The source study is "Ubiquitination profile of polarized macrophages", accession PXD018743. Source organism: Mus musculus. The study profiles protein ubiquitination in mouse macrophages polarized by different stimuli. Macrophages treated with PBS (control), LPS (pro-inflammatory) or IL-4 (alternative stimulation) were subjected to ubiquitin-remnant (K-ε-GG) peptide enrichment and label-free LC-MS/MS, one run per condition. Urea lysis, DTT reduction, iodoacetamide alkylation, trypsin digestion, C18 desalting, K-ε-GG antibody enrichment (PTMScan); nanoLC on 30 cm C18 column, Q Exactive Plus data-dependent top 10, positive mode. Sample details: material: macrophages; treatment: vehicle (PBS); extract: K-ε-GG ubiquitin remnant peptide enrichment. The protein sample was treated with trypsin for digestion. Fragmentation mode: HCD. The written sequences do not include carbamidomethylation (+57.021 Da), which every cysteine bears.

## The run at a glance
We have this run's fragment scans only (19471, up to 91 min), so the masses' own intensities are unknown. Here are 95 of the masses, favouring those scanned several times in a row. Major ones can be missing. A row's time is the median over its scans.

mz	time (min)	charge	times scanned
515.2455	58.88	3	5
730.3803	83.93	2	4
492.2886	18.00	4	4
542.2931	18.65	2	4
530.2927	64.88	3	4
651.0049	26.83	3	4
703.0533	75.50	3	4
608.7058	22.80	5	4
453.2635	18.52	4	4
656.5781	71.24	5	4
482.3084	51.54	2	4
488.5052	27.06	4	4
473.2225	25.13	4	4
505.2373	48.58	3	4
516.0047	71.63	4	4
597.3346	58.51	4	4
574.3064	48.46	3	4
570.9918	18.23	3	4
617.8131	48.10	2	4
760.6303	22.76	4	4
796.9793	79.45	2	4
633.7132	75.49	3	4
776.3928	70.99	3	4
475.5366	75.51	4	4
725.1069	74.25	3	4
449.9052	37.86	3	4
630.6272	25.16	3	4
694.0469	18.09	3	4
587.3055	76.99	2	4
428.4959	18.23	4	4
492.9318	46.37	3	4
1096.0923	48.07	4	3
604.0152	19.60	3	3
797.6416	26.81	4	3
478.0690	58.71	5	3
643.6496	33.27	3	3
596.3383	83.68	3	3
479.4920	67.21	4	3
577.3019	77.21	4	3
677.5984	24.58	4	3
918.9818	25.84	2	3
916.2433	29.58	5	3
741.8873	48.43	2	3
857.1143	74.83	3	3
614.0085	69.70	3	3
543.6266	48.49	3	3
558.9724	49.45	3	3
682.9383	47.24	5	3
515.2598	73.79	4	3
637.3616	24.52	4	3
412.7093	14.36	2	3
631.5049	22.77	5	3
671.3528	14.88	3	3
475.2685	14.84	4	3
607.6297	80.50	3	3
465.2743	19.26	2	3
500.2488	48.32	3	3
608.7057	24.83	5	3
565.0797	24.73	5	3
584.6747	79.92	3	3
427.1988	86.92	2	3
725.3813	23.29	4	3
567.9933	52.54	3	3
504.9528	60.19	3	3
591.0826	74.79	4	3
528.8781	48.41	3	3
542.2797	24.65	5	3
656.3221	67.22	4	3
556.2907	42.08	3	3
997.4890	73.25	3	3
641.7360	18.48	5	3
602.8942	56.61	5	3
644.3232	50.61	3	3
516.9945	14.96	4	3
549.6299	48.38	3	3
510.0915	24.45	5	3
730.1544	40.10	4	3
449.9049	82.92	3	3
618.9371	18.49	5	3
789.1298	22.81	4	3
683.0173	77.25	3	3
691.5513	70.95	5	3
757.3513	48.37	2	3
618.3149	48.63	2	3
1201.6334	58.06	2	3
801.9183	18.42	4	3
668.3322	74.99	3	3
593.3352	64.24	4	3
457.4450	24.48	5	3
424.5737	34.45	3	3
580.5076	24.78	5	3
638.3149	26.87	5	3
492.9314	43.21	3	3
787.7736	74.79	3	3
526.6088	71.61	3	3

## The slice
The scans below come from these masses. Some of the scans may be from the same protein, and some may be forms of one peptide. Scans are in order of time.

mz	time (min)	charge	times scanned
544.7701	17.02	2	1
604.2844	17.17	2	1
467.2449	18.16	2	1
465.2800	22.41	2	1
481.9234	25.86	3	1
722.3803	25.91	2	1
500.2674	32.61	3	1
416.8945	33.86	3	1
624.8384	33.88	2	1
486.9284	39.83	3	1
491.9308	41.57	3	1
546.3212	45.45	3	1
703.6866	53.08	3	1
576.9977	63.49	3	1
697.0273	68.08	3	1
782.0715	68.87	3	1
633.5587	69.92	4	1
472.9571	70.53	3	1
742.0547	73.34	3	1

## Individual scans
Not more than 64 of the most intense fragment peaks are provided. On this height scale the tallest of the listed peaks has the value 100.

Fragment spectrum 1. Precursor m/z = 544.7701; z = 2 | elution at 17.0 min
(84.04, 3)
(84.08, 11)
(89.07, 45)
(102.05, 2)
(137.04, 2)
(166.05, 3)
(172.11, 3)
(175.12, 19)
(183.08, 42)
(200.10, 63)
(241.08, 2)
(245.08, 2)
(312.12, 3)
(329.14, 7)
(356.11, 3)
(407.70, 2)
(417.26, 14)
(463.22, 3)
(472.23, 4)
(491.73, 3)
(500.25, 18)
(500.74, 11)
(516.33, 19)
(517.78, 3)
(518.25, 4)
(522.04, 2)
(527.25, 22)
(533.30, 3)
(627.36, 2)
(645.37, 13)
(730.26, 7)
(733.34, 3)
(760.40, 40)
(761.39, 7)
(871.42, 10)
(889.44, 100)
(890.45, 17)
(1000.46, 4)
Ranked matches:
1) AQEDEVK(+114.04)R: confident
Source protein: Sec1 family domain-containing protein 1 (Scfd1, Q8BRF7)
Ion assignments:
(84.04, 3) (imm. E-18)
(84.08, 11) (?)
(89.07, 45) (?)
(102.05, 2) (imm. E)
(137.04, 2) (?)
(166.05, 3) (?)
(172.11, 3) (a2)
(175.12, 19) (y1)
(183.08, 42) (b2-17)
(200.10, 63) (b2)
(241.08, 2) (?)
(245.08, 2) (internal-ED)
(312.12, 3) (b3-17)
(329.14, 7) (b3)
(356.11, 3) (?)
(407.70, 2) (?)
(417.26, 14) (y2)
(463.22, 3) (?)
(472.23, 4) (?)
(491.73, 3) (?)
(500.25, 18) (y7-18(2+))
(500.74, 11) (y7-17(2+))
(516.33, 19) (y3)
(517.78, 3) (?)
(518.25, 4) (?)
(522.04, 2) (?)
(527.25, 22) (?)
(533.30, 3) (?)
(627.36, 2) (y4-18)
(645.37, 13) (y4)
(730.26, 7) (?)
(733.34, 3) (?)
(760.40, 40) (y5)
(761.39, 7) (?)
(871.42, 10) (y6-18)
(889.44, 100) (y6)
(890.45, 17) (?)
(1000.46, 4) (?)

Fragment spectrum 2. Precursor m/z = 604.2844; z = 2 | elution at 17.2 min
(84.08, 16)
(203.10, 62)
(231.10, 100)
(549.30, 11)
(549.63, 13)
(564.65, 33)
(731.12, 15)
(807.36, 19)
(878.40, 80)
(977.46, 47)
Ranked matches:
1) TEVAECK(+114.04)EK: leaning
2) TEVAECKEK(+114.04): doubtful
Source protein: General transcription factor 3C polypeptide 4 (Gtf3c4, Q8BMQ2)
Ion assignments (best match):
(84.08, 16) (imm. K-17)
(203.10, 62) (a2)
(231.10, 100) (b2)
(549.30, 11) (?)
(549.63, 13) (?)
(564.65, 33) (?)
(731.12, 15) (?)
(807.36, 19) (y5)
(878.40, 80) (y6)
(977.46, 47) (y7)

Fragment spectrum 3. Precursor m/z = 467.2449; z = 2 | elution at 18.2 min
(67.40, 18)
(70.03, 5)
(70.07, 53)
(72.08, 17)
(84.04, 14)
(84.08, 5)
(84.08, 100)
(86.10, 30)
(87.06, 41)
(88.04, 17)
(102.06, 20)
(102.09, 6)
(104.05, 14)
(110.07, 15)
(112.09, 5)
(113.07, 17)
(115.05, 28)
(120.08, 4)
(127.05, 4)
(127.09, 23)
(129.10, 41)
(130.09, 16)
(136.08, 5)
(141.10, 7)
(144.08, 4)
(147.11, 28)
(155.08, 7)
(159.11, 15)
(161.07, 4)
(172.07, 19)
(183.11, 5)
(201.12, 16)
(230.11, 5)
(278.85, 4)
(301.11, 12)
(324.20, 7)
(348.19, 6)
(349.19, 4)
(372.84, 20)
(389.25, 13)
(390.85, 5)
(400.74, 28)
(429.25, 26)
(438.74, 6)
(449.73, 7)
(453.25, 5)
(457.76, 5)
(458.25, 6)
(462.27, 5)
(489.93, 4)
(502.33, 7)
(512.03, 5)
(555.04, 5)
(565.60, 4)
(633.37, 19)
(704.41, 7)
Ranked matches:
1) NGEMIK(+114.04)K: confident
Source protein: Far upstream element (FUSE) binding protein 3 (Fubp3, Q3TIX6)
Ion assignments:
(67.40, 18) (?)
(70.03, 5) (?)
(70.07, 53) (?)
(72.08, 17) (?)
(84.04, 14) (imm. E-18)
(84.08, 5) (?)
(84.08, 100) (imm. K-17)
(86.10, 30) (imm. L/I)
(87.06, 41) (a1)
(88.04, 17) (?)
(102.06, 20) (imm. E)
(102.09, 6) (?)
(104.05, 14) (imm. M)
(110.07, 15) (?)
(112.09, 5) (?)
(113.07, 17) (?)
(115.05, 28) (?)
(120.08, 4) (?)
(127.05, 4) (?)
(127.09, 23) (?)
(129.10, 41) (y1-18)
(130.09, 16) (y1-17)
(136.08, 5) (?)
(141.10, 7) (?)
(144.08, 4) (a2)
(147.11, 28) (y1)
(155.08, 7) (?)
(159.11, 15) (?)
(161.07, 4) (?)
(172.07, 19) (b2)
(183.11, 5) (?)
(201.12, 16) (?)
(230.11, 5) (?)
(278.85, 4) (?)
(301.11, 12) (b3)
(324.20, 7) (?)
(348.19, 6) (?)
(349.19, 4) (?)
(372.84, 20) (?)
(389.25, 13) (y2)
(390.85, 5) (?)
(400.74, 28) (?)
(429.25, 26) (?)
(438.74, 6) (?)
(449.73, 7) (?)
(453.25, 5) (?)
(457.76, 5) (?)
(458.25, 6) (?)
(462.27, 5) (?)
(489.93, 4) (?)
(502.33, 7) (y3)
(512.03, 5) (?)
(555.04, 5) (?)
(565.60, 4) (?)
(633.37, 19) (y4)
(704.41, 7) (?)

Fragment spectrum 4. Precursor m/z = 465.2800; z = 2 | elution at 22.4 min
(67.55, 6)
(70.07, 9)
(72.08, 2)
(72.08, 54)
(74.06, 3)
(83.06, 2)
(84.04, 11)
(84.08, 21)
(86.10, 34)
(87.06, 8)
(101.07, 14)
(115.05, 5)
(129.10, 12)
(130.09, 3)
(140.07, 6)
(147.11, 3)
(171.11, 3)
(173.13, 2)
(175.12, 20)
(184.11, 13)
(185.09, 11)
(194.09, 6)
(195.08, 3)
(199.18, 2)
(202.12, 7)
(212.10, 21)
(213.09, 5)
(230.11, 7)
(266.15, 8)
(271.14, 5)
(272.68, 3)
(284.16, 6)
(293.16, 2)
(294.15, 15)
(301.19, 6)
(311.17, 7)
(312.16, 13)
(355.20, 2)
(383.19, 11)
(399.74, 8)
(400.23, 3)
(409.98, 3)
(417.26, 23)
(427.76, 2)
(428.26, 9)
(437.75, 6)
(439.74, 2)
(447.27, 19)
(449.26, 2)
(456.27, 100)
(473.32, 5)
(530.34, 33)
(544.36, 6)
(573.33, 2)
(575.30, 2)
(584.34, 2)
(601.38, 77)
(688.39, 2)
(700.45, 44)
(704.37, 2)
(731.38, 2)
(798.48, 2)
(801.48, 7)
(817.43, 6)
Ranked matches:
1) QTVALK(+114.04)R: confident
Source protein: Sec1 family domain-containing protein 1 (Scfd1, Q8BRF7)
Ion assignments:
(67.55, 6) (?)
(70.07, 9) (?)
(72.08, 2) (?)
(72.08, 54) (imm. V)
(74.06, 3) (imm. T)
(83.06, 2) (?)
(84.04, 11) (imm. Q-17)
(84.08, 21) (?)
(86.10, 34) (imm. L/I)
(87.06, 8) (?)
(101.07, 14) (a1)
(115.05, 5) (?)
(129.10, 12) (?)
(130.09, 3) (?)
(140.07, 6) (?)
(147.11, 3) (?)
(171.11, 3) (internal-VA)
(173.13, 2) (?)
(175.12, 20) (y1)
(184.11, 13) (?)
(185.09, 11) (?)
(194.09, 6) (?)
(195.08, 3) (?)
(199.18, 2) (?)
(202.12, 7) (a2)
(212.10, 21) (b2-18)
(213.09, 5) (b2-17)
(230.11, 7) (b2)
(266.15, 8) (?)
(271.14, 5) (?)
(272.68, 3) (?)
(284.16, 6) (?)
(293.16, 2) (?)
(294.15, 15) (?)
(301.19, 6) (y4(2+))
(311.17, 7) (b3-18)
(312.16, 13) (b3-17)
(355.20, 2) (?)
(383.19, 11) (b4-17)
(399.74, 8) (?)
(400.23, 3) (y2-17)
(409.98, 3) (?)
(417.26, 23) (y2)
(427.76, 2) (?)
(428.26, 9) (?)
(437.75, 6) (?)
(439.74, 2) (?)
(447.27, 19) (?)
(449.26, 2) (?)
(456.27, 100) (parent-18(2+))
(473.32, 5) (?)
(530.34, 33) (y3)
(544.36, 6) (?)
(573.33, 2) (?)
(575.30, 2) (?)
(584.34, 2) (?)
(601.38, 77) (y4)
(688.39, 2) (?)
(700.45, 44) (y5)
(704.37, 2) (?)
(731.38, 2) (?)
(798.48, 2) (?)
(801.48, 7) (?)
(817.43, 6) (?)

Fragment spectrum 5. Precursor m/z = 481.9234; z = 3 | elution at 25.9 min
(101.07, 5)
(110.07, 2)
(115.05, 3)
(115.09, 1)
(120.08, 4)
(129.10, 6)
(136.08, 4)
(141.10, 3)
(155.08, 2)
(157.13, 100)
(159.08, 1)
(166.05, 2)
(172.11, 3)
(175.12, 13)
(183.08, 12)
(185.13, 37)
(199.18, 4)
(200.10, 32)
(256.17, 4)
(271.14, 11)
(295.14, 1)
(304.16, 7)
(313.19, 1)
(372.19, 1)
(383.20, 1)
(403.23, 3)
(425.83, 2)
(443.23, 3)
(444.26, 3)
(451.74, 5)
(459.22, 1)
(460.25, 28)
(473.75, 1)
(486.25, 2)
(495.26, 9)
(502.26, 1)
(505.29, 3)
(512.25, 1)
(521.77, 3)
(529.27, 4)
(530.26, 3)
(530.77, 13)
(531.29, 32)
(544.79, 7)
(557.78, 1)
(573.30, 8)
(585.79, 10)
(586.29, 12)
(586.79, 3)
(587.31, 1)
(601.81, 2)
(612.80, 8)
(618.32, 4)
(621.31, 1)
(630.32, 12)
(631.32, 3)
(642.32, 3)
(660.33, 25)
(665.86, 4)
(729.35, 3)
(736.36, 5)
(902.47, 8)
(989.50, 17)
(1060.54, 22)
Ranked matches:
1) AIAQASK(+114.04)EAGVER: confident
Source protein: NADH dehydrogenase [ubiquinone] 1 alpha subcomplex subunit 9, mitochondrial (Ndufa9, Q9DC69)
Ion assignments:
(101.07, 5) (imm. Q)
(110.07, 2) (?)
(115.05, 3) (?)
(115.09, 1) (?)
(120.08, 4) (?)
(129.10, 6) (?)
(136.08, 4) (?)
(141.10, 3) (?)
(155.08, 2) (?)
(157.13, 100) (a2)
(159.08, 1) (internal-AS)
(166.05, 2) (?)
(172.11, 3) (internal-AQ-28)
(175.12, 13) (y1)
(183.08, 12) (?)
(185.13, 37) (b2)
(199.18, 4) (?)
(200.10, 32) (internal-AQ)
(256.17, 4) (b3)
(271.14, 11) (internal-AQA)
(295.14, 1) (?)
(304.16, 7) (y2)
(313.19, 1) (internal-IAQ)
(372.19, 1) (internal-K(+114.04)E)
(383.20, 1) (?)
(403.23, 3) (y3)
(425.83, 2) (?)
(443.23, 3) (?)
(444.26, 3) (?)
(451.74, 5) (y7(2+))
(459.22, 1) (internal-SK(+114.04)E)
(460.25, 28) (y4)
(473.75, 1) (?)
(486.25, 2) (y8-18(2+))
(495.26, 9) (y8(2+))
(502.26, 1) (?)
(505.29, 3) (?)
(512.25, 1) (?)
(521.77, 3) (y9-18(2+))
(529.27, 4) (?)
(530.26, 3) (internal-ASK(+114.04)E)
(530.77, 13) (y9(2+))
(531.29, 32) (y5)
(544.79, 7) (?)
(557.78, 1) (?)
(573.30, 8) (?)
(585.79, 10) (y10-18(2+))
(586.29, 12) (y10-17(2+))
(586.79, 3) (?)
(587.31, 1) (?)
(601.81, 2) (?)
(612.80, 8) (?)
(618.32, 4) (?)
(621.31, 1) (y11-18(2+))
(630.32, 12) (y11(2+))
(631.32, 3) (?)
(642.32, 3) (y6-18)
(660.33, 25) (y6)
(665.86, 4) (?)
(729.35, 3) (?)
(736.36, 5) (?)
(902.47, 8) (y7)
(989.50, 17) (y8)
(1060.54, 22) (y9)

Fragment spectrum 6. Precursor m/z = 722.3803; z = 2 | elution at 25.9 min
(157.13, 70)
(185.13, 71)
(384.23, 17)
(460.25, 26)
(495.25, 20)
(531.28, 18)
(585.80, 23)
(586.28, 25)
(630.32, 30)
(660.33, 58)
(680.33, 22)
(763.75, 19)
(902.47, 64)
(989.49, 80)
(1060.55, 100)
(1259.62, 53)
Same neutral mass as scan 5, at another charge and at about the same time. Shared peaks include that scan's y4, y5, y6, y7, y8, y8(2+), y9 and y11(2+).
Ranked matches:
1) AIAQASK(+114.04)EAGVER: confident
Source protein: NADH dehydrogenase [ubiquinone] 1 alpha subcomplex subunit 9, mitochondrial (Ndufa9, Q9DC69)
Ion assignments:
(157.13, 70) (a2)
(185.13, 71) (b2)
(384.23, 17) (b4)
(460.25, 26) (y4)
(495.25, 20) (y8(2+))
(531.28, 18) (y5)
(585.80, 23) (y10-18(2+))
(586.28, 25) (y10-17(2+))
(630.32, 30) (y11(2+))
(660.33, 58) (y6)
(680.33, 22) (?)
(763.75, 19) (?)
(902.47, 64) (y7)
(989.49, 80) (y8)
(1060.55, 100) (y9)
(1259.62, 53) (y11)

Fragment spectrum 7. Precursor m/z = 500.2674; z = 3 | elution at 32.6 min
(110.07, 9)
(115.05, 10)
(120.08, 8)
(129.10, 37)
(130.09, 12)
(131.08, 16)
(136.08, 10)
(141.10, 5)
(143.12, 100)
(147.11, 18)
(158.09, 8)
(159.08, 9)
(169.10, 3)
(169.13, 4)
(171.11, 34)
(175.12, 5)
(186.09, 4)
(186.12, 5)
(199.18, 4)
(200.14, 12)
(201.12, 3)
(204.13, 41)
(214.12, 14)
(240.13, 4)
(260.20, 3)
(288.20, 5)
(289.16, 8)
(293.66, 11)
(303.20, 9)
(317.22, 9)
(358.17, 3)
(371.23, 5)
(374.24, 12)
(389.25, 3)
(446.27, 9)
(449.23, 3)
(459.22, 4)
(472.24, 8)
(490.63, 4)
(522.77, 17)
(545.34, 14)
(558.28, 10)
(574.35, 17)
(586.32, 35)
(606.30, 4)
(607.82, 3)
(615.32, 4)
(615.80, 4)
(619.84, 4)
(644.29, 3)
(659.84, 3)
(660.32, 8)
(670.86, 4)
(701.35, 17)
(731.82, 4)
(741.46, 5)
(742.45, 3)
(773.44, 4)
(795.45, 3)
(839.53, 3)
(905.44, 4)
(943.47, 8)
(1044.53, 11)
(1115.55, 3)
Ranked matches:
1) GIVNATK(+114.04)DPDAVGK: confident
Source protein: NADH dehydrogenase [ubiquinone] 1 alpha subcomplex subunit 9, mitochondrial (Ndufa9, Q9DC69)
Ion assignments:
(110.07, 9) (?)
(115.05, 10) (?)
(120.08, 8) (?)
(129.10, 37) (y1-18)
(130.09, 12) (y1-17)
(131.08, 16) (?)
(136.08, 10) (?)
(141.10, 5) (?)
(143.12, 100) (a2)
(147.11, 18) (y1)
(158.09, 8) (internal-NA-28)
(159.08, 9) (?)
(169.10, 3) (?)
(169.13, 4) (?)
(171.11, 34) (b2)
(175.12, 5) (?)
(186.09, 4) (internal-NA)
(186.12, 5) (y2-18)
(199.18, 4) (?)
(200.14, 12) (?)
(201.12, 3) (?)
(204.13, 41) (y2)
(214.12, 14) (internal-VN)
(240.13, 4) (?)
(260.20, 3) (?)
(288.20, 5) (?)
(289.16, 8) (?)
(293.66, 11) (y6(2+))
(303.20, 9) (y3)
(317.22, 9) (?)
(358.17, 3) (internal-K(+114.04)D)
(371.23, 5) (?)
(374.24, 12) (y4)
(389.25, 3) (?)
(446.27, 9) (?)
(449.23, 3) (?)
(459.22, 4) (internal-TK(+114.04)D)
(472.24, 8) (y8(2+))
(490.63, 4) (?)
(522.77, 17) (y9(2+))
(545.34, 14) (?)
(558.28, 10) (y10(2+))
(574.35, 17) (?)
(586.32, 35) (y6)
(606.30, 4) (y11-18(2+))
(607.82, 3) (?)
(615.32, 4) (y11(2+))
(615.80, 4) (?)
(619.84, 4) (?)
(644.29, 3) (?)
(659.84, 3) (?)
(660.32, 8) (?)
(670.86, 4) (?)
(701.35, 17) (y7)
(731.82, 4) (?)
(741.46, 5) (?)
(742.45, 3) (?)
(773.44, 4) (?)
(795.45, 3) (?)
(839.53, 3) (?)
(905.44, 4) (?)
(943.47, 8) (y8)
(1044.53, 11) (y9)
(1115.55, 3) (y10)

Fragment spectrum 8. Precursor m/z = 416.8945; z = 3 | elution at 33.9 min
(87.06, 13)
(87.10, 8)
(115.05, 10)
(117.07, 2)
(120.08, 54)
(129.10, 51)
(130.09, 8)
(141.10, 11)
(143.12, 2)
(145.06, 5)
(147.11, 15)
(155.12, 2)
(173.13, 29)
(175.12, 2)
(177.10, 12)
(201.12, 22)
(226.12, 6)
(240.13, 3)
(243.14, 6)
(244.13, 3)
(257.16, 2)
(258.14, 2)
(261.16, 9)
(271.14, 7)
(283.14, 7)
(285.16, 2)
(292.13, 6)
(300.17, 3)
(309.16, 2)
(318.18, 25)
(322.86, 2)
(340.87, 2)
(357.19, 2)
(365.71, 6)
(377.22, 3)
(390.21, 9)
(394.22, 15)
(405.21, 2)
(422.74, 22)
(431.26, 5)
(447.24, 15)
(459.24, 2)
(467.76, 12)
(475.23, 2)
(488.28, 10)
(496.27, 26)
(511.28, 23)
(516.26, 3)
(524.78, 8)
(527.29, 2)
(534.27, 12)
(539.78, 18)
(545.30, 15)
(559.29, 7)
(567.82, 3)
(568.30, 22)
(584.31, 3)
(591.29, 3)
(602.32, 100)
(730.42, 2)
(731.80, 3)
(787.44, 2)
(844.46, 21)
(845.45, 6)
Ranked matches:
1) ISGFK(+114.04)GGGLGNK: confident
Source protein: BTB/POZ domain-containing adapter for CUL3-mediated RhoA degradation protein 2 (Tnfaip1, O70479)
Ion assignments:
(87.06, 13) (imm. N)
(87.10, 8) (?)
(115.05, 10) (internal-GG)
(117.07, 2) (internal-SG-28)
(120.08, 54) (imm. F)
(129.10, 51) (y1-18)
(130.09, 8) (y1-17)
(141.10, 11) (?)
(143.12, 2) (?)
(145.06, 5) (internal-SG)
(147.11, 15) (y1)
(155.12, 2) (?)
(173.13, 29) (a2)
(175.12, 2) (?)
(177.10, 12) (?)
(201.12, 22) (b2)
(226.12, 6) (?)
(240.13, 3) (b3-18)
(243.14, 6) (y2-18)
(244.13, 3) (y2-17)
(257.16, 2) (?)
(258.14, 2) (b3)
(261.16, 9) (y2)
(271.14, 7) (?)
(283.14, 7) (?)
(285.16, 2) (internal-LGN)
(292.13, 6) (internal-SGF)
(300.17, 3) (y3-18)
(309.16, 2) (?)
(318.18, 25) (y3)
(322.86, 2) (?)
(340.87, 2) (?)
(357.19, 2) (internal-K(+114.04)GG)
(365.71, 6) (?)
(377.22, 3) (a4)
(390.21, 9) (internal-FK(+114.04))
(394.22, 15) (?)
(405.21, 2) (b4)
(422.74, 22) (y8(2+))
(431.26, 5) (y4)
(447.24, 15) (internal-GFK(+114.04))
(459.24, 2) (?)
(467.76, 12) (?)
(475.23, 2) (?)
(488.28, 10) (y5)
(496.27, 26) (y9(2+))
(511.28, 23) (?)
(516.26, 3) (?)
(524.78, 8) (y10(2+))
(527.29, 2) (?)
(534.27, 12) (internal-SGFK(+114.04))
(539.78, 18) (?)
(545.30, 15) (y6)
(559.29, 7) (y11-18(2+))
(567.82, 3) (?)
(568.30, 22) (y11(2+))
(584.31, 3) (?)
(591.29, 3) (?)
(602.32, 100) (y7)
(730.42, 2) (?)
(731.80, 3) (?)
(787.44, 2) (?)
(844.46, 21) (y8)
(845.45, 6) (?)

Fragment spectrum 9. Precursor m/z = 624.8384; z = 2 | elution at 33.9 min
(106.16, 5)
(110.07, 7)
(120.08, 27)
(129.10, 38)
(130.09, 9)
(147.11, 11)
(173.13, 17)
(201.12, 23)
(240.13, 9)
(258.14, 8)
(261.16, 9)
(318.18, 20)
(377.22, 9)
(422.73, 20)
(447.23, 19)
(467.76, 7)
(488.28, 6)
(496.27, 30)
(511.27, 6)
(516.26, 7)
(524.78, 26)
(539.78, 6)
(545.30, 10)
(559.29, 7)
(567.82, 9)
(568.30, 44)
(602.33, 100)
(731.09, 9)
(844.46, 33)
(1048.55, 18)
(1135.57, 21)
The same neutral mass as scan 8, at another charge and at about the same time. Recurring here: scan 8's y5, y6, y7, y8, y8(2+), y9(2+), y10(2+) and y11(2+).
Ranked matches:
1) ISGFK(+114.04)GGGLGNK: confident
Source protein: BTB/POZ domain-containing adapter for CUL3-mediated RhoA degradation protein 2 (Tnfaip1, O70479)
Ion assignments:
(106.16, 5) (?)
(110.07, 7) (?)
(120.08, 27) (imm. F)
(129.10, 38) (y1-18)
(130.09, 9) (y1-17)
(147.11, 11) (y1)
(173.13, 17) (a2)
(201.12, 23) (b2)
(240.13, 9) (b3-18)
(258.14, 8) (b3)
(261.16, 9) (y2)
(318.18, 20) (y3)
(377.22, 9) (?)
(422.73, 20) (y8(2+))
(447.23, 19) (internal-GFK(+114.04))
(467.76, 7) (?)
(488.28, 6) (y5)
(496.27, 30) (y9(2+))
(511.27, 6) (?)
(516.26, 7) (y10-17(2+))
(524.78, 26) (y10(2+))
(539.78, 6) (?)
(545.30, 10) (y6)
(559.29, 7) (y11-18(2+))
(567.82, 9) (?)
(568.30, 44) (y11(2+))
(602.33, 100) (y7)
(731.09, 9) (?)
(844.46, 33) (y8)
(1048.55, 18) (y10)
(1135.57, 21) (y11)

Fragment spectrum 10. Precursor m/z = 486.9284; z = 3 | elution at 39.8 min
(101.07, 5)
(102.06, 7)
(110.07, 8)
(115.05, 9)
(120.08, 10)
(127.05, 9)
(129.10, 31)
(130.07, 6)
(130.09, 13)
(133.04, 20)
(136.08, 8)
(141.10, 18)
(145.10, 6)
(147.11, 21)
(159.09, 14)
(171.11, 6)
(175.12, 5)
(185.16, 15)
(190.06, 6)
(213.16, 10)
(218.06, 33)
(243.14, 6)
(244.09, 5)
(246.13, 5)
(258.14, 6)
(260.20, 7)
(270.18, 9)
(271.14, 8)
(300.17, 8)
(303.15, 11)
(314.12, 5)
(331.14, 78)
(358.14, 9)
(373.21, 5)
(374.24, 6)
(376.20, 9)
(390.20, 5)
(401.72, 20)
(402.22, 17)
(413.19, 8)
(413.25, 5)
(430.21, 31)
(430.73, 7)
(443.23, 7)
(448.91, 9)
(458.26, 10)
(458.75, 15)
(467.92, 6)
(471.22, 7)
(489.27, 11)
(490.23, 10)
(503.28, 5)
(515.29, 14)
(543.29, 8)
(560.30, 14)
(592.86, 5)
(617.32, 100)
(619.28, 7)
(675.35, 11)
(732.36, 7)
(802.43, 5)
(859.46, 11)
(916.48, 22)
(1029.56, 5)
Ranked matches:
1) CGLVIGK(+114.04)GGENIK: confident
Source protein: Far upstream element (FUSE) binding protein 3 (Fubp3, Q3TIX6)
Ion assignments:
(101.07, 5) (?)
(102.06, 7) (imm. E)
(110.07, 8) (?)
(115.05, 9) (internal-GG)
(120.08, 10) (?)
(127.05, 9) (?)
(129.10, 31) (y1-18)
(130.07, 6) (?)
(130.09, 13) (y1-17)
(133.04, 20) (a1)
(136.08, 8) (?)
(141.10, 18) (?)
(145.10, 6) (?)
(147.11, 21) (y1)
(159.09, 14) (?)
(171.11, 6) (internal-GL)
(175.12, 5) (?)
(185.16, 15) (internal-LV-28)
(190.06, 6) (a2)
(213.16, 10) (internal-LV)
(218.06, 33) (b2)
(243.14, 6) (?)
(244.09, 5) (internal-EN)
(246.13, 5) (?)
(258.14, 6) (?)
(260.20, 7) (y2)
(270.18, 9) (internal-GLV)
(271.14, 8) (?)
(300.17, 8) (internal-GK(+114.04))
(303.15, 11) (a3)
(314.12, 5) (?)
(331.14, 78) (b3)
(358.14, 9) (internal-GGEN)
(373.21, 5) (?)
(374.24, 6) (y3)
(376.20, 9) (?)
(390.20, 5) (?)
(401.72, 20) (?)
(402.22, 17) (a4)
(413.19, 8) (?)
(413.25, 5) (internal-IGK(+114.04))
(430.21, 31) (b4)
(430.73, 7) (?)
(443.23, 7) (?)
(448.91, 9) (?)
(458.26, 10) (?)
(458.75, 15) (y8(2+))
(467.92, 6) (?)
(471.22, 7) (?)
(489.27, 11) (?)
(490.23, 10) (?)
(503.28, 5) (y4)
(515.29, 14) (y9(2+))
(543.29, 8) (b5)
(560.30, 14) (y5)
(592.86, 5) (?)
(617.32, 100) (y6)
(619.28, 7) (?)
(675.35, 11) (?)
(732.36, 7) (?)
(802.43, 5) (?)
(859.46, 11) (y7)
(916.48, 22) (y8)
(1029.56, 5) (y9)

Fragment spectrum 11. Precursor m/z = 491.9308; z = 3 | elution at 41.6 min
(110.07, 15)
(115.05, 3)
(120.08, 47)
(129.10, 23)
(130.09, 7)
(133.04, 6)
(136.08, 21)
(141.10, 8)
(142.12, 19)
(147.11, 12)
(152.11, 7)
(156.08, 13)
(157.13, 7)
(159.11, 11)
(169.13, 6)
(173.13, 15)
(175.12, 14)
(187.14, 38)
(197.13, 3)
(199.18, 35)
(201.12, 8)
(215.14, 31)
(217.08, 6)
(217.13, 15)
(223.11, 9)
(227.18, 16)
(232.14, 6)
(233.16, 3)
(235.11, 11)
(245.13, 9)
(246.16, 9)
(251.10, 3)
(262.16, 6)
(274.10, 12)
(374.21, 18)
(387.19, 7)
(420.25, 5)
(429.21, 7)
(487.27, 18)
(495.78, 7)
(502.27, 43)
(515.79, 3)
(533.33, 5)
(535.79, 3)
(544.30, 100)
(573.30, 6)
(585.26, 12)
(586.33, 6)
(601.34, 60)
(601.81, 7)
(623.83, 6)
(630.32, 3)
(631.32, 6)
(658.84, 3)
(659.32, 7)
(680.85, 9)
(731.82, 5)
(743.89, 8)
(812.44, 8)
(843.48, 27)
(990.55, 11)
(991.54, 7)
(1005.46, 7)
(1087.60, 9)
Ranked matches:
1) ITGDPFK(+114.04)VQQAR: confident
Source protein: Far upstream element (FUSE) binding protein 3 (Fubp3, Q3TIX6)
Ion assignments:
(110.07, 15) (?)
(115.05, 3) (?)
(120.08, 47) (imm. F)
(129.10, 23) (?)
(130.09, 7) (?)
(133.04, 6) (?)
(136.08, 21) (?)
(141.10, 8) (?)
(142.12, 19) (?)
(147.11, 12) (?)
(152.11, 7) (?)
(156.08, 13) (?)
(157.13, 7) (?)
(159.11, 11) (?)
(169.13, 6) (?)
(173.13, 15) (?)
(175.12, 14) (y1)
(187.14, 38) (a2)
(197.13, 3) (b2-18)
(199.18, 35) (?)
(201.12, 8) (?)
(215.14, 31) (b2)
(217.08, 6) (?)
(217.13, 15) (internal-PF-28)
(223.11, 9) (?)
(227.18, 16) (?)
(232.14, 6) (?)
(233.16, 3) (?)
(235.11, 11) (?)
(245.13, 9) (internal-PF)
(246.16, 9) (y2)
(251.10, 3) (?)
(262.16, 6) (?)
(274.10, 12) (internal-TGD)
(374.21, 18) (y3)
(387.19, 7) (b4)
(420.25, 5) (?)
(429.21, 7) (?)
(487.27, 18) (?)
(495.78, 7) (y7(2+))
(502.27, 43) (y4)
(515.79, 3) (?)
(533.33, 5) (?)
(535.79, 3) (y8-17(2+))
(544.30, 100) (y8(2+))
(573.30, 6) (?)
(585.26, 12) (?)
(586.33, 6) (internal-PFK(+114.04)V)
(601.34, 60) (y5)
(601.81, 7) (y9(2+))
(623.83, 6) (?)
(630.32, 3) (y10(2+))
(631.32, 6) (?)
(658.84, 3) (?)
(659.32, 7) (?)
(680.85, 9) (y11(2+))
(731.82, 5) (?)
(743.89, 8) (?)
(812.44, 8) (?)
(843.48, 27) (y6)
(990.55, 11) (y7)
(991.54, 7) (?)
(1005.46, 7) (?)
(1087.60, 9) (y8)

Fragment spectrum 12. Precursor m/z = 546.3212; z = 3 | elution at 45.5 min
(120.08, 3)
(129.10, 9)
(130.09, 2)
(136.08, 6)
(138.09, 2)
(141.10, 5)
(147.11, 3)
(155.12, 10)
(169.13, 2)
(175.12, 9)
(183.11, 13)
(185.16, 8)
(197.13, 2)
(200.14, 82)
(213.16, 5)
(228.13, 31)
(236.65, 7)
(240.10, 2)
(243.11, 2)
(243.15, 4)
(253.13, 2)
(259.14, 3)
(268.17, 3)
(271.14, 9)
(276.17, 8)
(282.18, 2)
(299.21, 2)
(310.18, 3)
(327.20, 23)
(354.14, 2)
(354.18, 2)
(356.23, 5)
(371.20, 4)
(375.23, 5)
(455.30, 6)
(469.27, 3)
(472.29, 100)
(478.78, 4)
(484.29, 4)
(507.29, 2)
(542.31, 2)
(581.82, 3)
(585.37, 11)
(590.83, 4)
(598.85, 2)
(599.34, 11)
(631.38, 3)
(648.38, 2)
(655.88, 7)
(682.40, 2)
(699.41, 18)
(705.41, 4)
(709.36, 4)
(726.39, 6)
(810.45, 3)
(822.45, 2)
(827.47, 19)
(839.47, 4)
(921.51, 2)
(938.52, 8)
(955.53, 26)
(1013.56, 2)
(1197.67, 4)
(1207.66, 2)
Ranked matches:
1) NLVLK(+114.04)QQNLPVTR: confident
Source protein: Sec1 family domain-containing protein 1 (Scfd1, Q8BRF7)
Ion assignments:
(120.08, 3) (?)
(129.10, 9) (?)
(130.09, 2) (?)
(136.08, 6) (?)
(138.09, 2) (?)
(141.10, 5) (?)
(147.11, 3) (?)
(155.12, 10) (?)
(169.13, 2) (internal-PV-28)
(175.12, 9) (y1)
(183.11, 13) (?)
(185.16, 8) (internal-LV-28)
(197.13, 2) (internal-PV)
(200.14, 82) (a2)
(213.16, 5) (internal-LV)
(228.13, 31) (b2)
(236.65, 7) (y4(2+))
(240.10, 2) (?)
(243.11, 2) (internal-QN)
(243.15, 4) (?)
(253.13, 2) (?)
(259.14, 3) (y2-17)
(268.17, 3) (?)
(271.14, 9) (?)
(276.17, 8) (y2)
(282.18, 2) (?)
(299.21, 2) (a3)
(310.18, 3) (b3-17)
(327.20, 23) (b3)
(354.14, 2) (?)
(354.18, 2) (?)
(356.23, 5) (internal-LK(+114.04))
(371.20, 4) (internal-K(+114.04)Q)
(375.23, 5) (y3)
(455.30, 6) (internal-VLK(+114.04))
(469.27, 3) (y8-18(2+))
(472.29, 100) (y4)
(478.78, 4) (?)
(484.29, 4) (internal-LK(+114.04)Q)
(507.29, 2) (?)
(542.31, 2) (?)
(581.82, 3) (?)
(585.37, 11) (y5)
(590.83, 4) (y9-17(2+))
(598.85, 2) (?)
(599.34, 11) (y9(2+))
(631.38, 3) (?)
(648.38, 2) (?)
(655.88, 7) (y10(2+))
(682.40, 2) (?)
(699.41, 18) (y6)
(705.41, 4) (y11(2+))
(709.36, 4) (?)
(726.39, 6) (?)
(810.45, 3) (y7-17)
(822.45, 2) (?)
(827.47, 19) (y7)
(839.47, 4) (?)
(921.51, 2) (b7-17)
(938.52, 8) (?)
(955.53, 26) (y8)
(1013.56, 2) (?)
(1197.67, 4) (y9)
(1207.66, 2) (?)

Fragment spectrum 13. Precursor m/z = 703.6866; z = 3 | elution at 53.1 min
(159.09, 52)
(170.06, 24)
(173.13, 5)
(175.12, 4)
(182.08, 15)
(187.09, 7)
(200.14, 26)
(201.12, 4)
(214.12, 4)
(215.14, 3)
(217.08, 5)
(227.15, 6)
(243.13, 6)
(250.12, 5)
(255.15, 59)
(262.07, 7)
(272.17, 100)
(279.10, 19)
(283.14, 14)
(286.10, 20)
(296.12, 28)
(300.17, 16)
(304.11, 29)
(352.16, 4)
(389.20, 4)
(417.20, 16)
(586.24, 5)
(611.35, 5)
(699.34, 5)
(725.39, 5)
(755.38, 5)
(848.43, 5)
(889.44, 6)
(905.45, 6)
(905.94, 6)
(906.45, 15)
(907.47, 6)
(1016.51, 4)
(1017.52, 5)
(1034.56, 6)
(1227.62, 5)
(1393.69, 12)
Ranked matches:
1) WLSSEIEETKPAK(+114.04)TVNY: fairly confident
Source protein: NADH dehydrogenase [ubiquinone] 1 alpha subcomplex subunit 9, mitochondrial (Ndufa9, Q9DC69)
Ion assignments:
(159.09, 52) (imm. W)
(170.06, 24) (?)
(173.13, 5) (internal-LS-28)
(175.12, 4) (?)
(182.08, 15) (y1)
(187.09, 7) (?)
(200.14, 26) (?)
(201.12, 4) (internal-LS)
(214.12, 4) (internal-VN)
(215.14, 3) (internal-EI-28)
(217.08, 5) (internal-SE)
(227.15, 6) (?)
(243.13, 6) (internal-EI)
(250.12, 5) (?)
(255.15, 59) (?)
(262.07, 7) (?)
(272.17, 100) (a2)
(279.10, 19) (y2-17)
(283.14, 14) (?)
(286.10, 20) (internal-SSE-18)
(296.12, 28) (y2)
(300.17, 16) (b2)
(304.11, 29) (internal-SSE)
(352.16, 4) (?)
(389.20, 4) (?)
(417.20, 16) (internal-LSSE)
(586.24, 5) (?)
(611.35, 5) (internal-PAK(+114.04)TV)
(699.34, 5) (?)
(725.39, 5) (internal-PAK(+114.04)TVN)
(755.38, 5) (?)
(848.43, 5) (?)
(889.44, 6) (y7-17)
(905.45, 6) (?)
(905.94, 6) (?)
(906.45, 15) (?)
(907.47, 6) (b15(2+))
(1016.51, 4) (?)
(1017.52, 5) (?)
(1034.56, 6) (y8)
(1227.62, 5) (?)
(1393.69, 12) (y11)

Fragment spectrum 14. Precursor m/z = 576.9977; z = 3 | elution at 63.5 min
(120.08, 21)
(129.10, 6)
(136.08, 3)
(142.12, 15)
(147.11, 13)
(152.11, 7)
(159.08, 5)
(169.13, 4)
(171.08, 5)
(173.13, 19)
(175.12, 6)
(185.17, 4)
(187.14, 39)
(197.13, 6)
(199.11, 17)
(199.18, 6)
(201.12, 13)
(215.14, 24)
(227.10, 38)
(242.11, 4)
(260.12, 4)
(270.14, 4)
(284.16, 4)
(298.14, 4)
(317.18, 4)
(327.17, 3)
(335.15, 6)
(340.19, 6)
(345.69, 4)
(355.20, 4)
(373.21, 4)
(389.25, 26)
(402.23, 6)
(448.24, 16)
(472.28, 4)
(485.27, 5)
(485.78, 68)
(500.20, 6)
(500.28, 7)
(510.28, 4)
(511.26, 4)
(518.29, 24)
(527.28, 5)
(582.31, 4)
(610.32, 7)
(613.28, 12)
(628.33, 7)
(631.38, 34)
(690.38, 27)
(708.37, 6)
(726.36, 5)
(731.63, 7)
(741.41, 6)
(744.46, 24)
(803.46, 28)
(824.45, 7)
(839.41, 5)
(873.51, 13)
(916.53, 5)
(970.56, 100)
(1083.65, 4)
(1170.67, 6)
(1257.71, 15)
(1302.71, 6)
Ranked matches:
1) LTSAVSSLPELLEK(+114.04)K: confident
Source protein: Sec1 family domain-containing protein 1 (Scfd1, Q8BRF7)
Ion assignments:
(120.08, 21) (?)
(129.10, 6) (y1-18)
(136.08, 3) (?)
(142.12, 15) (?)
(147.11, 13) (y1)
(152.11, 7) (?)
(159.08, 5) (internal-SA)
(169.13, 4) (?)
(171.08, 5) (?)
(173.13, 19) (internal-SL-28)
(175.12, 6) (?)
(185.17, 4) (?)
(187.14, 39) (a2)
(197.13, 6) (b2-18)
(199.11, 17) (internal-PE-28)
(199.18, 6) (?)
(201.12, 13) (internal-SL)
(215.14, 24) (b2)
(227.10, 38) (internal-PE)
(242.11, 4) (internal-TSA-18)
(260.12, 4) (internal-TSA)
(270.14, 4) (?)
(284.16, 4) (b3-18)
(298.14, 4) (?)
(317.18, 4) (?)
(327.17, 3) (?)
(335.15, 6) (?)
(340.19, 6) (internal-LPE)
(345.69, 4) (?)
(355.20, 4) (b4-18)
(373.21, 4) (b4)
(389.25, 26) (y2)
(402.23, 6) (?)
(448.24, 16) (?)
(472.28, 4) (b5)
(485.27, 5) (internal-LEK(+114.04))
(485.78, 68) (y7(2+))
(500.20, 6) (?)
(500.28, 7) (y3-18)
(510.28, 4) (?)
(511.26, 4) (?)
(518.29, 24) (y3)
(527.28, 5) (?)
(582.31, 4) (internal-PELLE)
(610.32, 7) (?)
(613.28, 12) (?)
(628.33, 7) (b7-18)
(631.38, 34) (y4)
(690.38, 27) (?)
(708.37, 6) (?)
(726.36, 5) (?)
(731.63, 7) (?)
(741.41, 6) (b8-18)
(744.46, 24) (y5)
(803.46, 28) (?)
(824.45, 7) (internal-PELLEK(+114.04))
(839.41, 5) (?)
(873.51, 13) (y6)
(916.53, 5) (?)
(970.56, 100) (y7)
(1083.65, 4) (y8)
(1170.67, 6) (y9)
(1257.71, 15) (y10)
(1302.71, 6) (?)

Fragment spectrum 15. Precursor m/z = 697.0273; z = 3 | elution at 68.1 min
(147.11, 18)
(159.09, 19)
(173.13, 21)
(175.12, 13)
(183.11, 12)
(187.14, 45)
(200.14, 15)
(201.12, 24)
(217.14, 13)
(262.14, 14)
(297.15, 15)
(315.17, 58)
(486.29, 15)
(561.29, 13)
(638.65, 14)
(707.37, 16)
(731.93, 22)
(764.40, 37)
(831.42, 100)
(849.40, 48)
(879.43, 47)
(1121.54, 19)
Ranked matches:
1) LSNLPGWSLK(+114.04)DGNAFLDK: confident
Source protein: Integrator complex subunit 9 (Ints9, Q8K114)
Ion assignments:
(147.11, 18) (y1)
(159.09, 19) (imm. W)
(173.13, 21) (a2)
(175.12, 13) (?)
(183.11, 12) (b2-18)
(187.14, 45) (?)
(200.14, 15) (?)
(201.12, 24) (b2)
(217.14, 13) (?)
(262.14, 14) (y2)
(297.15, 15) (b3-18)
(315.17, 58) (b3)
(486.29, 15) (?)
(561.29, 13) (y9(2+))
(638.65, 14) (?)
(707.37, 16) (y6)
(731.93, 22) (?)
(764.40, 37) (y7)
(831.42, 100) (y14(2+))
(849.40, 48) (b15-17(2+))
(879.43, 47) (y8)
(1121.54, 19) (y9)

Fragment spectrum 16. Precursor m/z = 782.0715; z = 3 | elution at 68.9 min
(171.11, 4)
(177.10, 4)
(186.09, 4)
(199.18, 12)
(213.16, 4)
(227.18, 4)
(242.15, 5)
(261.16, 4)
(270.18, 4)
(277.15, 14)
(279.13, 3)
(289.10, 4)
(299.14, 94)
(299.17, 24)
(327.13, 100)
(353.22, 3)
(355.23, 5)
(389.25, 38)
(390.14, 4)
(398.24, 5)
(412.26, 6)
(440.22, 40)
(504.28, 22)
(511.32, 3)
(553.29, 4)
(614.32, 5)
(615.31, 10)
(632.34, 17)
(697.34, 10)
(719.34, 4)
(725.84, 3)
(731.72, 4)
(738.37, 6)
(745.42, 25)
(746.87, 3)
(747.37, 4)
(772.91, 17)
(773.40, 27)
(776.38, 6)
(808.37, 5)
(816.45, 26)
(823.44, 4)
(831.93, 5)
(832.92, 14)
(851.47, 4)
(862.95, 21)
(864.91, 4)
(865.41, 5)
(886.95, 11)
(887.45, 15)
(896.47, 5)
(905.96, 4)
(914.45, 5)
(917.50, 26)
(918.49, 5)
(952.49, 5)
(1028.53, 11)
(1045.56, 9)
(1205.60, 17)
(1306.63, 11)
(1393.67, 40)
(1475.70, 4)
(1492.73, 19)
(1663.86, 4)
Ranked matches:
1) YYLIQGLVSTCQTALQDK(+114.04)K with an M+1 precursor: fairly confident
Source protein: BTB/POZ domain-containing adapter for CUL3-mediated RhoA degradation protein 2 (Tnfaip1, O70479)
Ion assignments:
(171.11, 4) (internal-GL)
(177.10, 4) (?)
(186.09, 4) (internal-QG)
(199.18, 12) (internal-LI-28)
(213.16, 4) (internal-LV)
(227.18, 4) (internal-LI)
(242.15, 5) (internal-IQ)
(261.16, 4) (?)
(270.18, 4) (internal-GLV)
(277.15, 14) (internal-YL)
(279.13, 3) (?)
(289.10, 4) (internal-CQ)
(299.14, 94) (a2)
(299.17, 24) (internal-IQG)
(327.13, 100) (b2)
(353.22, 3) (?)
(355.23, 5) (internal-LIQ)
(389.25, 38) (y2)
(390.14, 4) (internal-TCQ)
(398.24, 5) (internal-QGLV)
(412.26, 6) (internal-LIQG)
(440.22, 40) (b3)
(504.28, 22) (y3)
(511.32, 3) (?)
(553.29, 4) (b4)
(614.32, 5) (y4-18)
(615.31, 10) (y4-17)
(632.34, 17) (y4)
(697.34, 10) (y11(2+))
(719.34, 4) (?)
(725.84, 3) (?)
(731.72, 4) (?)
(738.37, 6) (b6)
(745.42, 25) (y5)
(746.87, 3) (y12(2+))
(747.37, 4) (y12(2+) M+1)
(772.91, 17) (?)
(773.40, 27) (?)
(776.38, 6) (?)
(808.37, 5) (?)
(816.45, 26) (y6)
(823.44, 4) (?)
(831.93, 5) (y14(2+))
(832.92, 14) (?)
(851.47, 4) (b7)
(862.95, 21) (?)
(864.91, 4) (?)
(865.41, 5) (?)
(886.95, 11) (y15-18(2+))
(887.45, 15) (y15-17(2+))
(896.47, 5) (?)
(905.96, 4) (?)
(914.45, 5) (?)
(917.50, 26) (y7)
(918.49, 5) (?)
(952.49, 5) (y16(2+))
(1028.53, 11) (y8-17)
(1045.56, 9) (y8)
(1205.60, 17) (y9)
(1306.63, 11) (y10)
(1393.67, 40) (y11)
(1475.70, 4) (y12-17)
(1492.73, 19) (y12)
(1663.86, 4) (?)

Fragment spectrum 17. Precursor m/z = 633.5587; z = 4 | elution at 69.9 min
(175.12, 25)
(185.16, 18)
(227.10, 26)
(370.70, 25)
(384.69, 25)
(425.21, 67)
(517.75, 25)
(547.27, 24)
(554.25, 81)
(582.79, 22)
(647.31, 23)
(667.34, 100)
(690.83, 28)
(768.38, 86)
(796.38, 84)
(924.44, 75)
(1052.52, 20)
Ranked matches:
1) HK(+114.04)GSPFPEVAESVQQELESYR: confident
Source protein: Sec1 family domain-containing protein 1 (Scfd1, Q8BRF7)
Ion assignments:
(175.12, 25) (y1)
(185.16, 18) (?)
(227.10, 26) (internal-PE)
(370.70, 25) (?)
(384.69, 25) (b6(2+))
(425.21, 67) (y3)
(517.75, 25) (y8-18(2+))
(547.27, 24) (b9(2+))
(554.25, 81) (y4)
(582.79, 22) (b10(2+))
(647.31, 23) (b11(2+))
(667.34, 100) (y5)
(690.83, 28) (b12(2+))
(768.38, 86) (b6)
(796.38, 84) (y6)
(924.44, 75) (y7)
(1052.52, 20) (y8)

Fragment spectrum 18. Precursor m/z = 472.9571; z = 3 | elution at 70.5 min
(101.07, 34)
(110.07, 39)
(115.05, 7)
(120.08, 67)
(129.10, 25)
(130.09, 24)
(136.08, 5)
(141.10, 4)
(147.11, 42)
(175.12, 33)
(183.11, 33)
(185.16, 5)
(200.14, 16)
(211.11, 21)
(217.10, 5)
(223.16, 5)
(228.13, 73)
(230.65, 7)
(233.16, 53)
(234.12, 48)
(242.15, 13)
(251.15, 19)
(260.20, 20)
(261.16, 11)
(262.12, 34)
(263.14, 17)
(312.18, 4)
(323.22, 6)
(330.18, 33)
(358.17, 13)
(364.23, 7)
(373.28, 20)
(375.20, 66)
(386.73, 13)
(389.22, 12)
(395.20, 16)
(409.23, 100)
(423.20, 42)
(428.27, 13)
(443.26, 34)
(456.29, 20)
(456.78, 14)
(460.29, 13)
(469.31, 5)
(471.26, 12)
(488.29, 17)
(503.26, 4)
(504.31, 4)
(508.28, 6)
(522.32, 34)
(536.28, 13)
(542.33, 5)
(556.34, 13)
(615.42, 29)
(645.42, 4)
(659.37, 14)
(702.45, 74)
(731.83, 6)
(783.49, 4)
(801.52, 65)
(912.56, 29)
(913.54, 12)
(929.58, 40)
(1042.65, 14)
Ranked matches:
1) LNFIQVSK(+114.04)LLK: confident
Source protein: Integrator complex subunit 9 (Ints9, Q8K114)
Ion assignments:
(101.07, 34) (imm. Q)
(110.07, 39) (?)
(115.05, 7) (?)
(120.08, 67) (imm. F)
(129.10, 25) (y1-18)
(130.09, 24) (y1-17)
(136.08, 5) (?)
(141.10, 4) (?)
(147.11, 42) (y1)
(175.12, 33) (?)
(183.11, 33) (?)
(185.16, 5) (?)
(200.14, 16) (a2)
(211.11, 21) (b2-17)
(217.10, 5) (?)
(223.16, 5) (?)
(228.13, 73) (b2)
(230.65, 7) (?)
(233.16, 53) (internal-FI-28)
(234.12, 48) (internal-NF-28)
(242.15, 13) (internal-IQ)
(251.15, 19) (?)
(260.20, 20) (y2)
(261.16, 11) (internal-FI)
(262.12, 34) (internal-NF)
(263.14, 17) (?)
(312.18, 4) (?)
(323.22, 6) (?)
(330.18, 33) (?)
(358.17, 13) (b3-17)
(364.23, 7) (?)
(373.28, 20) (y3)
(375.20, 66) (b3)
(386.73, 13) (?)
(389.22, 12) (internal-FIQ)
(395.20, 16) (?)
(409.23, 100) (?)
(423.20, 42) (?)
(428.27, 13) (?)
(443.26, 34) (internal-SK(+114.04)L)
(456.29, 20) (y7-18(2+))
(456.78, 14) (y7-17(2+))
(460.29, 13) (a4)
(469.31, 5) (internal-K(+114.04)LL)
(471.26, 12) (b4-17)
(488.29, 17) (b4)
(503.26, 4) (internal-NFIQ)
(504.31, 4) (?)
(508.28, 6) (?)
(522.32, 34) (?)
(536.28, 13) (?)
(542.33, 5) (internal-VSK(+114.04)L)
(556.34, 13) (internal-SK(+114.04)LL)
(615.42, 29) (y4)
(645.42, 4) (?)
(659.37, 14) (?)
(702.45, 74) (y5)
(731.83, 6) (?)
(783.49, 4) (?)
(801.52, 65) (y6)
(912.56, 29) (y7-17)
(913.54, 12) (?)
(929.58, 40) (y7)
(1042.65, 14) (?)

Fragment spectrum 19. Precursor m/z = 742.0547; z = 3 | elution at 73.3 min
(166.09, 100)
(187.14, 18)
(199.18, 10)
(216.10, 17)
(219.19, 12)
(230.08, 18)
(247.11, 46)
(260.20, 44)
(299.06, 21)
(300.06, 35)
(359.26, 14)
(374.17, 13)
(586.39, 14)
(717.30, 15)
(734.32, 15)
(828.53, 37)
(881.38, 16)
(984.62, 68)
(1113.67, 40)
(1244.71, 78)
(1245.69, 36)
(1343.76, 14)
Ranked matches:
1) VM(+15.99)NTGSQFVMEGVK(+114.04)NLVLK: confident
Source protein: Sec1 family domain-containing protein 1 (Scfd1, Q8BRF7)
Ion assignments:
(166.09, 100) (?)
(187.14, 18) (?)
(199.18, 10) (?)
(216.10, 17) (internal-NT)
(219.19, 12) (?)
(230.08, 18) (?)
(247.11, 46) (b2)
(260.20, 44) (y2)
(299.06, 21) (?)
(300.06, 35) (?)
(359.26, 14) (y3)
(374.17, 13) (internal-TGSQ)
(586.39, 14) (y5)
(717.30, 15) (b7-17)
(734.32, 15) (b7)
(828.53, 37) (y6)
(881.38, 16) (b8)
(984.62, 68) (y8)
(1113.67, 40) (y9)
(1244.71, 78) (y10)
(1245.69, 36) (?)
(1343.76, 14) (y11)

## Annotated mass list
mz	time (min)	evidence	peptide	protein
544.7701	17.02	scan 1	AQEDEVK(+114.04)R	Scfd1
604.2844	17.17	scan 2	TEVAECK(+114.04)EK (site uncertain)	Gtf3c4
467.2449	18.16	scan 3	NGEMIK(+114.04)K	Fubp3
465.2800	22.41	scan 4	QTVALK(+114.04)R	Scfd1
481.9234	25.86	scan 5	AIAQASK(+114.04)EAGVER	Ndufa9
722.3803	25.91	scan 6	AIAQASK(+114.04)EAGVER	Ndufa9
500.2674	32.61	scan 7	GIVNATK(+114.04)DPDAVGK	Ndufa9
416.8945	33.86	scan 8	ISGFK(+114.04)GGGLGNK	Tnfaip1
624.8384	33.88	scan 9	ISGFK(+114.04)GGGLGNK	Tnfaip1
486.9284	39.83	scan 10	CGLVIGK(+114.04)GGENIK	Fubp3
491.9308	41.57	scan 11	ITGDPFK(+114.04)VQQAR	Fubp3
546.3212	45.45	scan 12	NLVLK(+114.04)QQNLPVTR	Scfd1
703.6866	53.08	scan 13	WLSSEIEETKPAK(+114.04)TVNY	Ndufa9
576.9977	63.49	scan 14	LTSAVSSLPELLEK(+114.04)K	Scfd1
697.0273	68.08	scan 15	LSNLPGWSLK(+114.04)DGNAFLDK	Ints9
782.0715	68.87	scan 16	YYLIQGLVSTCQTALQDK(+114.04)K with an M+1 precursor	Tnfaip1
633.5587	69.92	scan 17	HK(+114.04)GSPFPEVAESVQQELESYR	Scfd1
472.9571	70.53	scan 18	LNFIQVSK(+114.04)LLK	Ints9
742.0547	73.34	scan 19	VM(+15.99)NTGSQFVMEGVK(+114.04)NLVLK	Scfd1

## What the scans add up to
- Scans 1, 4, 12, 14, 17 and 19: 6 peptides of Sec1 family domain-containing protein 1 (Scfd1, Q8BRF7). These scans cover residues 16-22, 326-354, 379-393 and 520-546 of its 639 residues.
- Scans 3, 10 and 11: 3 peptides of Far upstream element (FUSE) binding protein 3 (Fubp3, Q3TIX6). These scans cover residues 214-225, 272-278 and 366-378 of its 575 residues.
- Scans 5, 6, 7 and 13: 3 peptides of NADH dehydrogenase [ubiquinone] 1 alpha subcomplex subunit 9, mitochondrial (Ndufa9, Q9DC69). These scans cover residues 151-163, 248-261 and 361-377 of its 377 residues.
- Scans 8, 9 and 16: 2 peptides of BTB/POZ domain-containing adapter for CUL3-mediated RhoA degradation protein 2 (Tnfaip1, O70479). These scans cover residues 17-28 and 110-128 of its 316 residues.
- Scans 15 and 18: 2 peptides of Integrator complex subunit 9 (Ints9, Q8K114). These scans cover residues 49-66 and 452-462 of its 658 residues.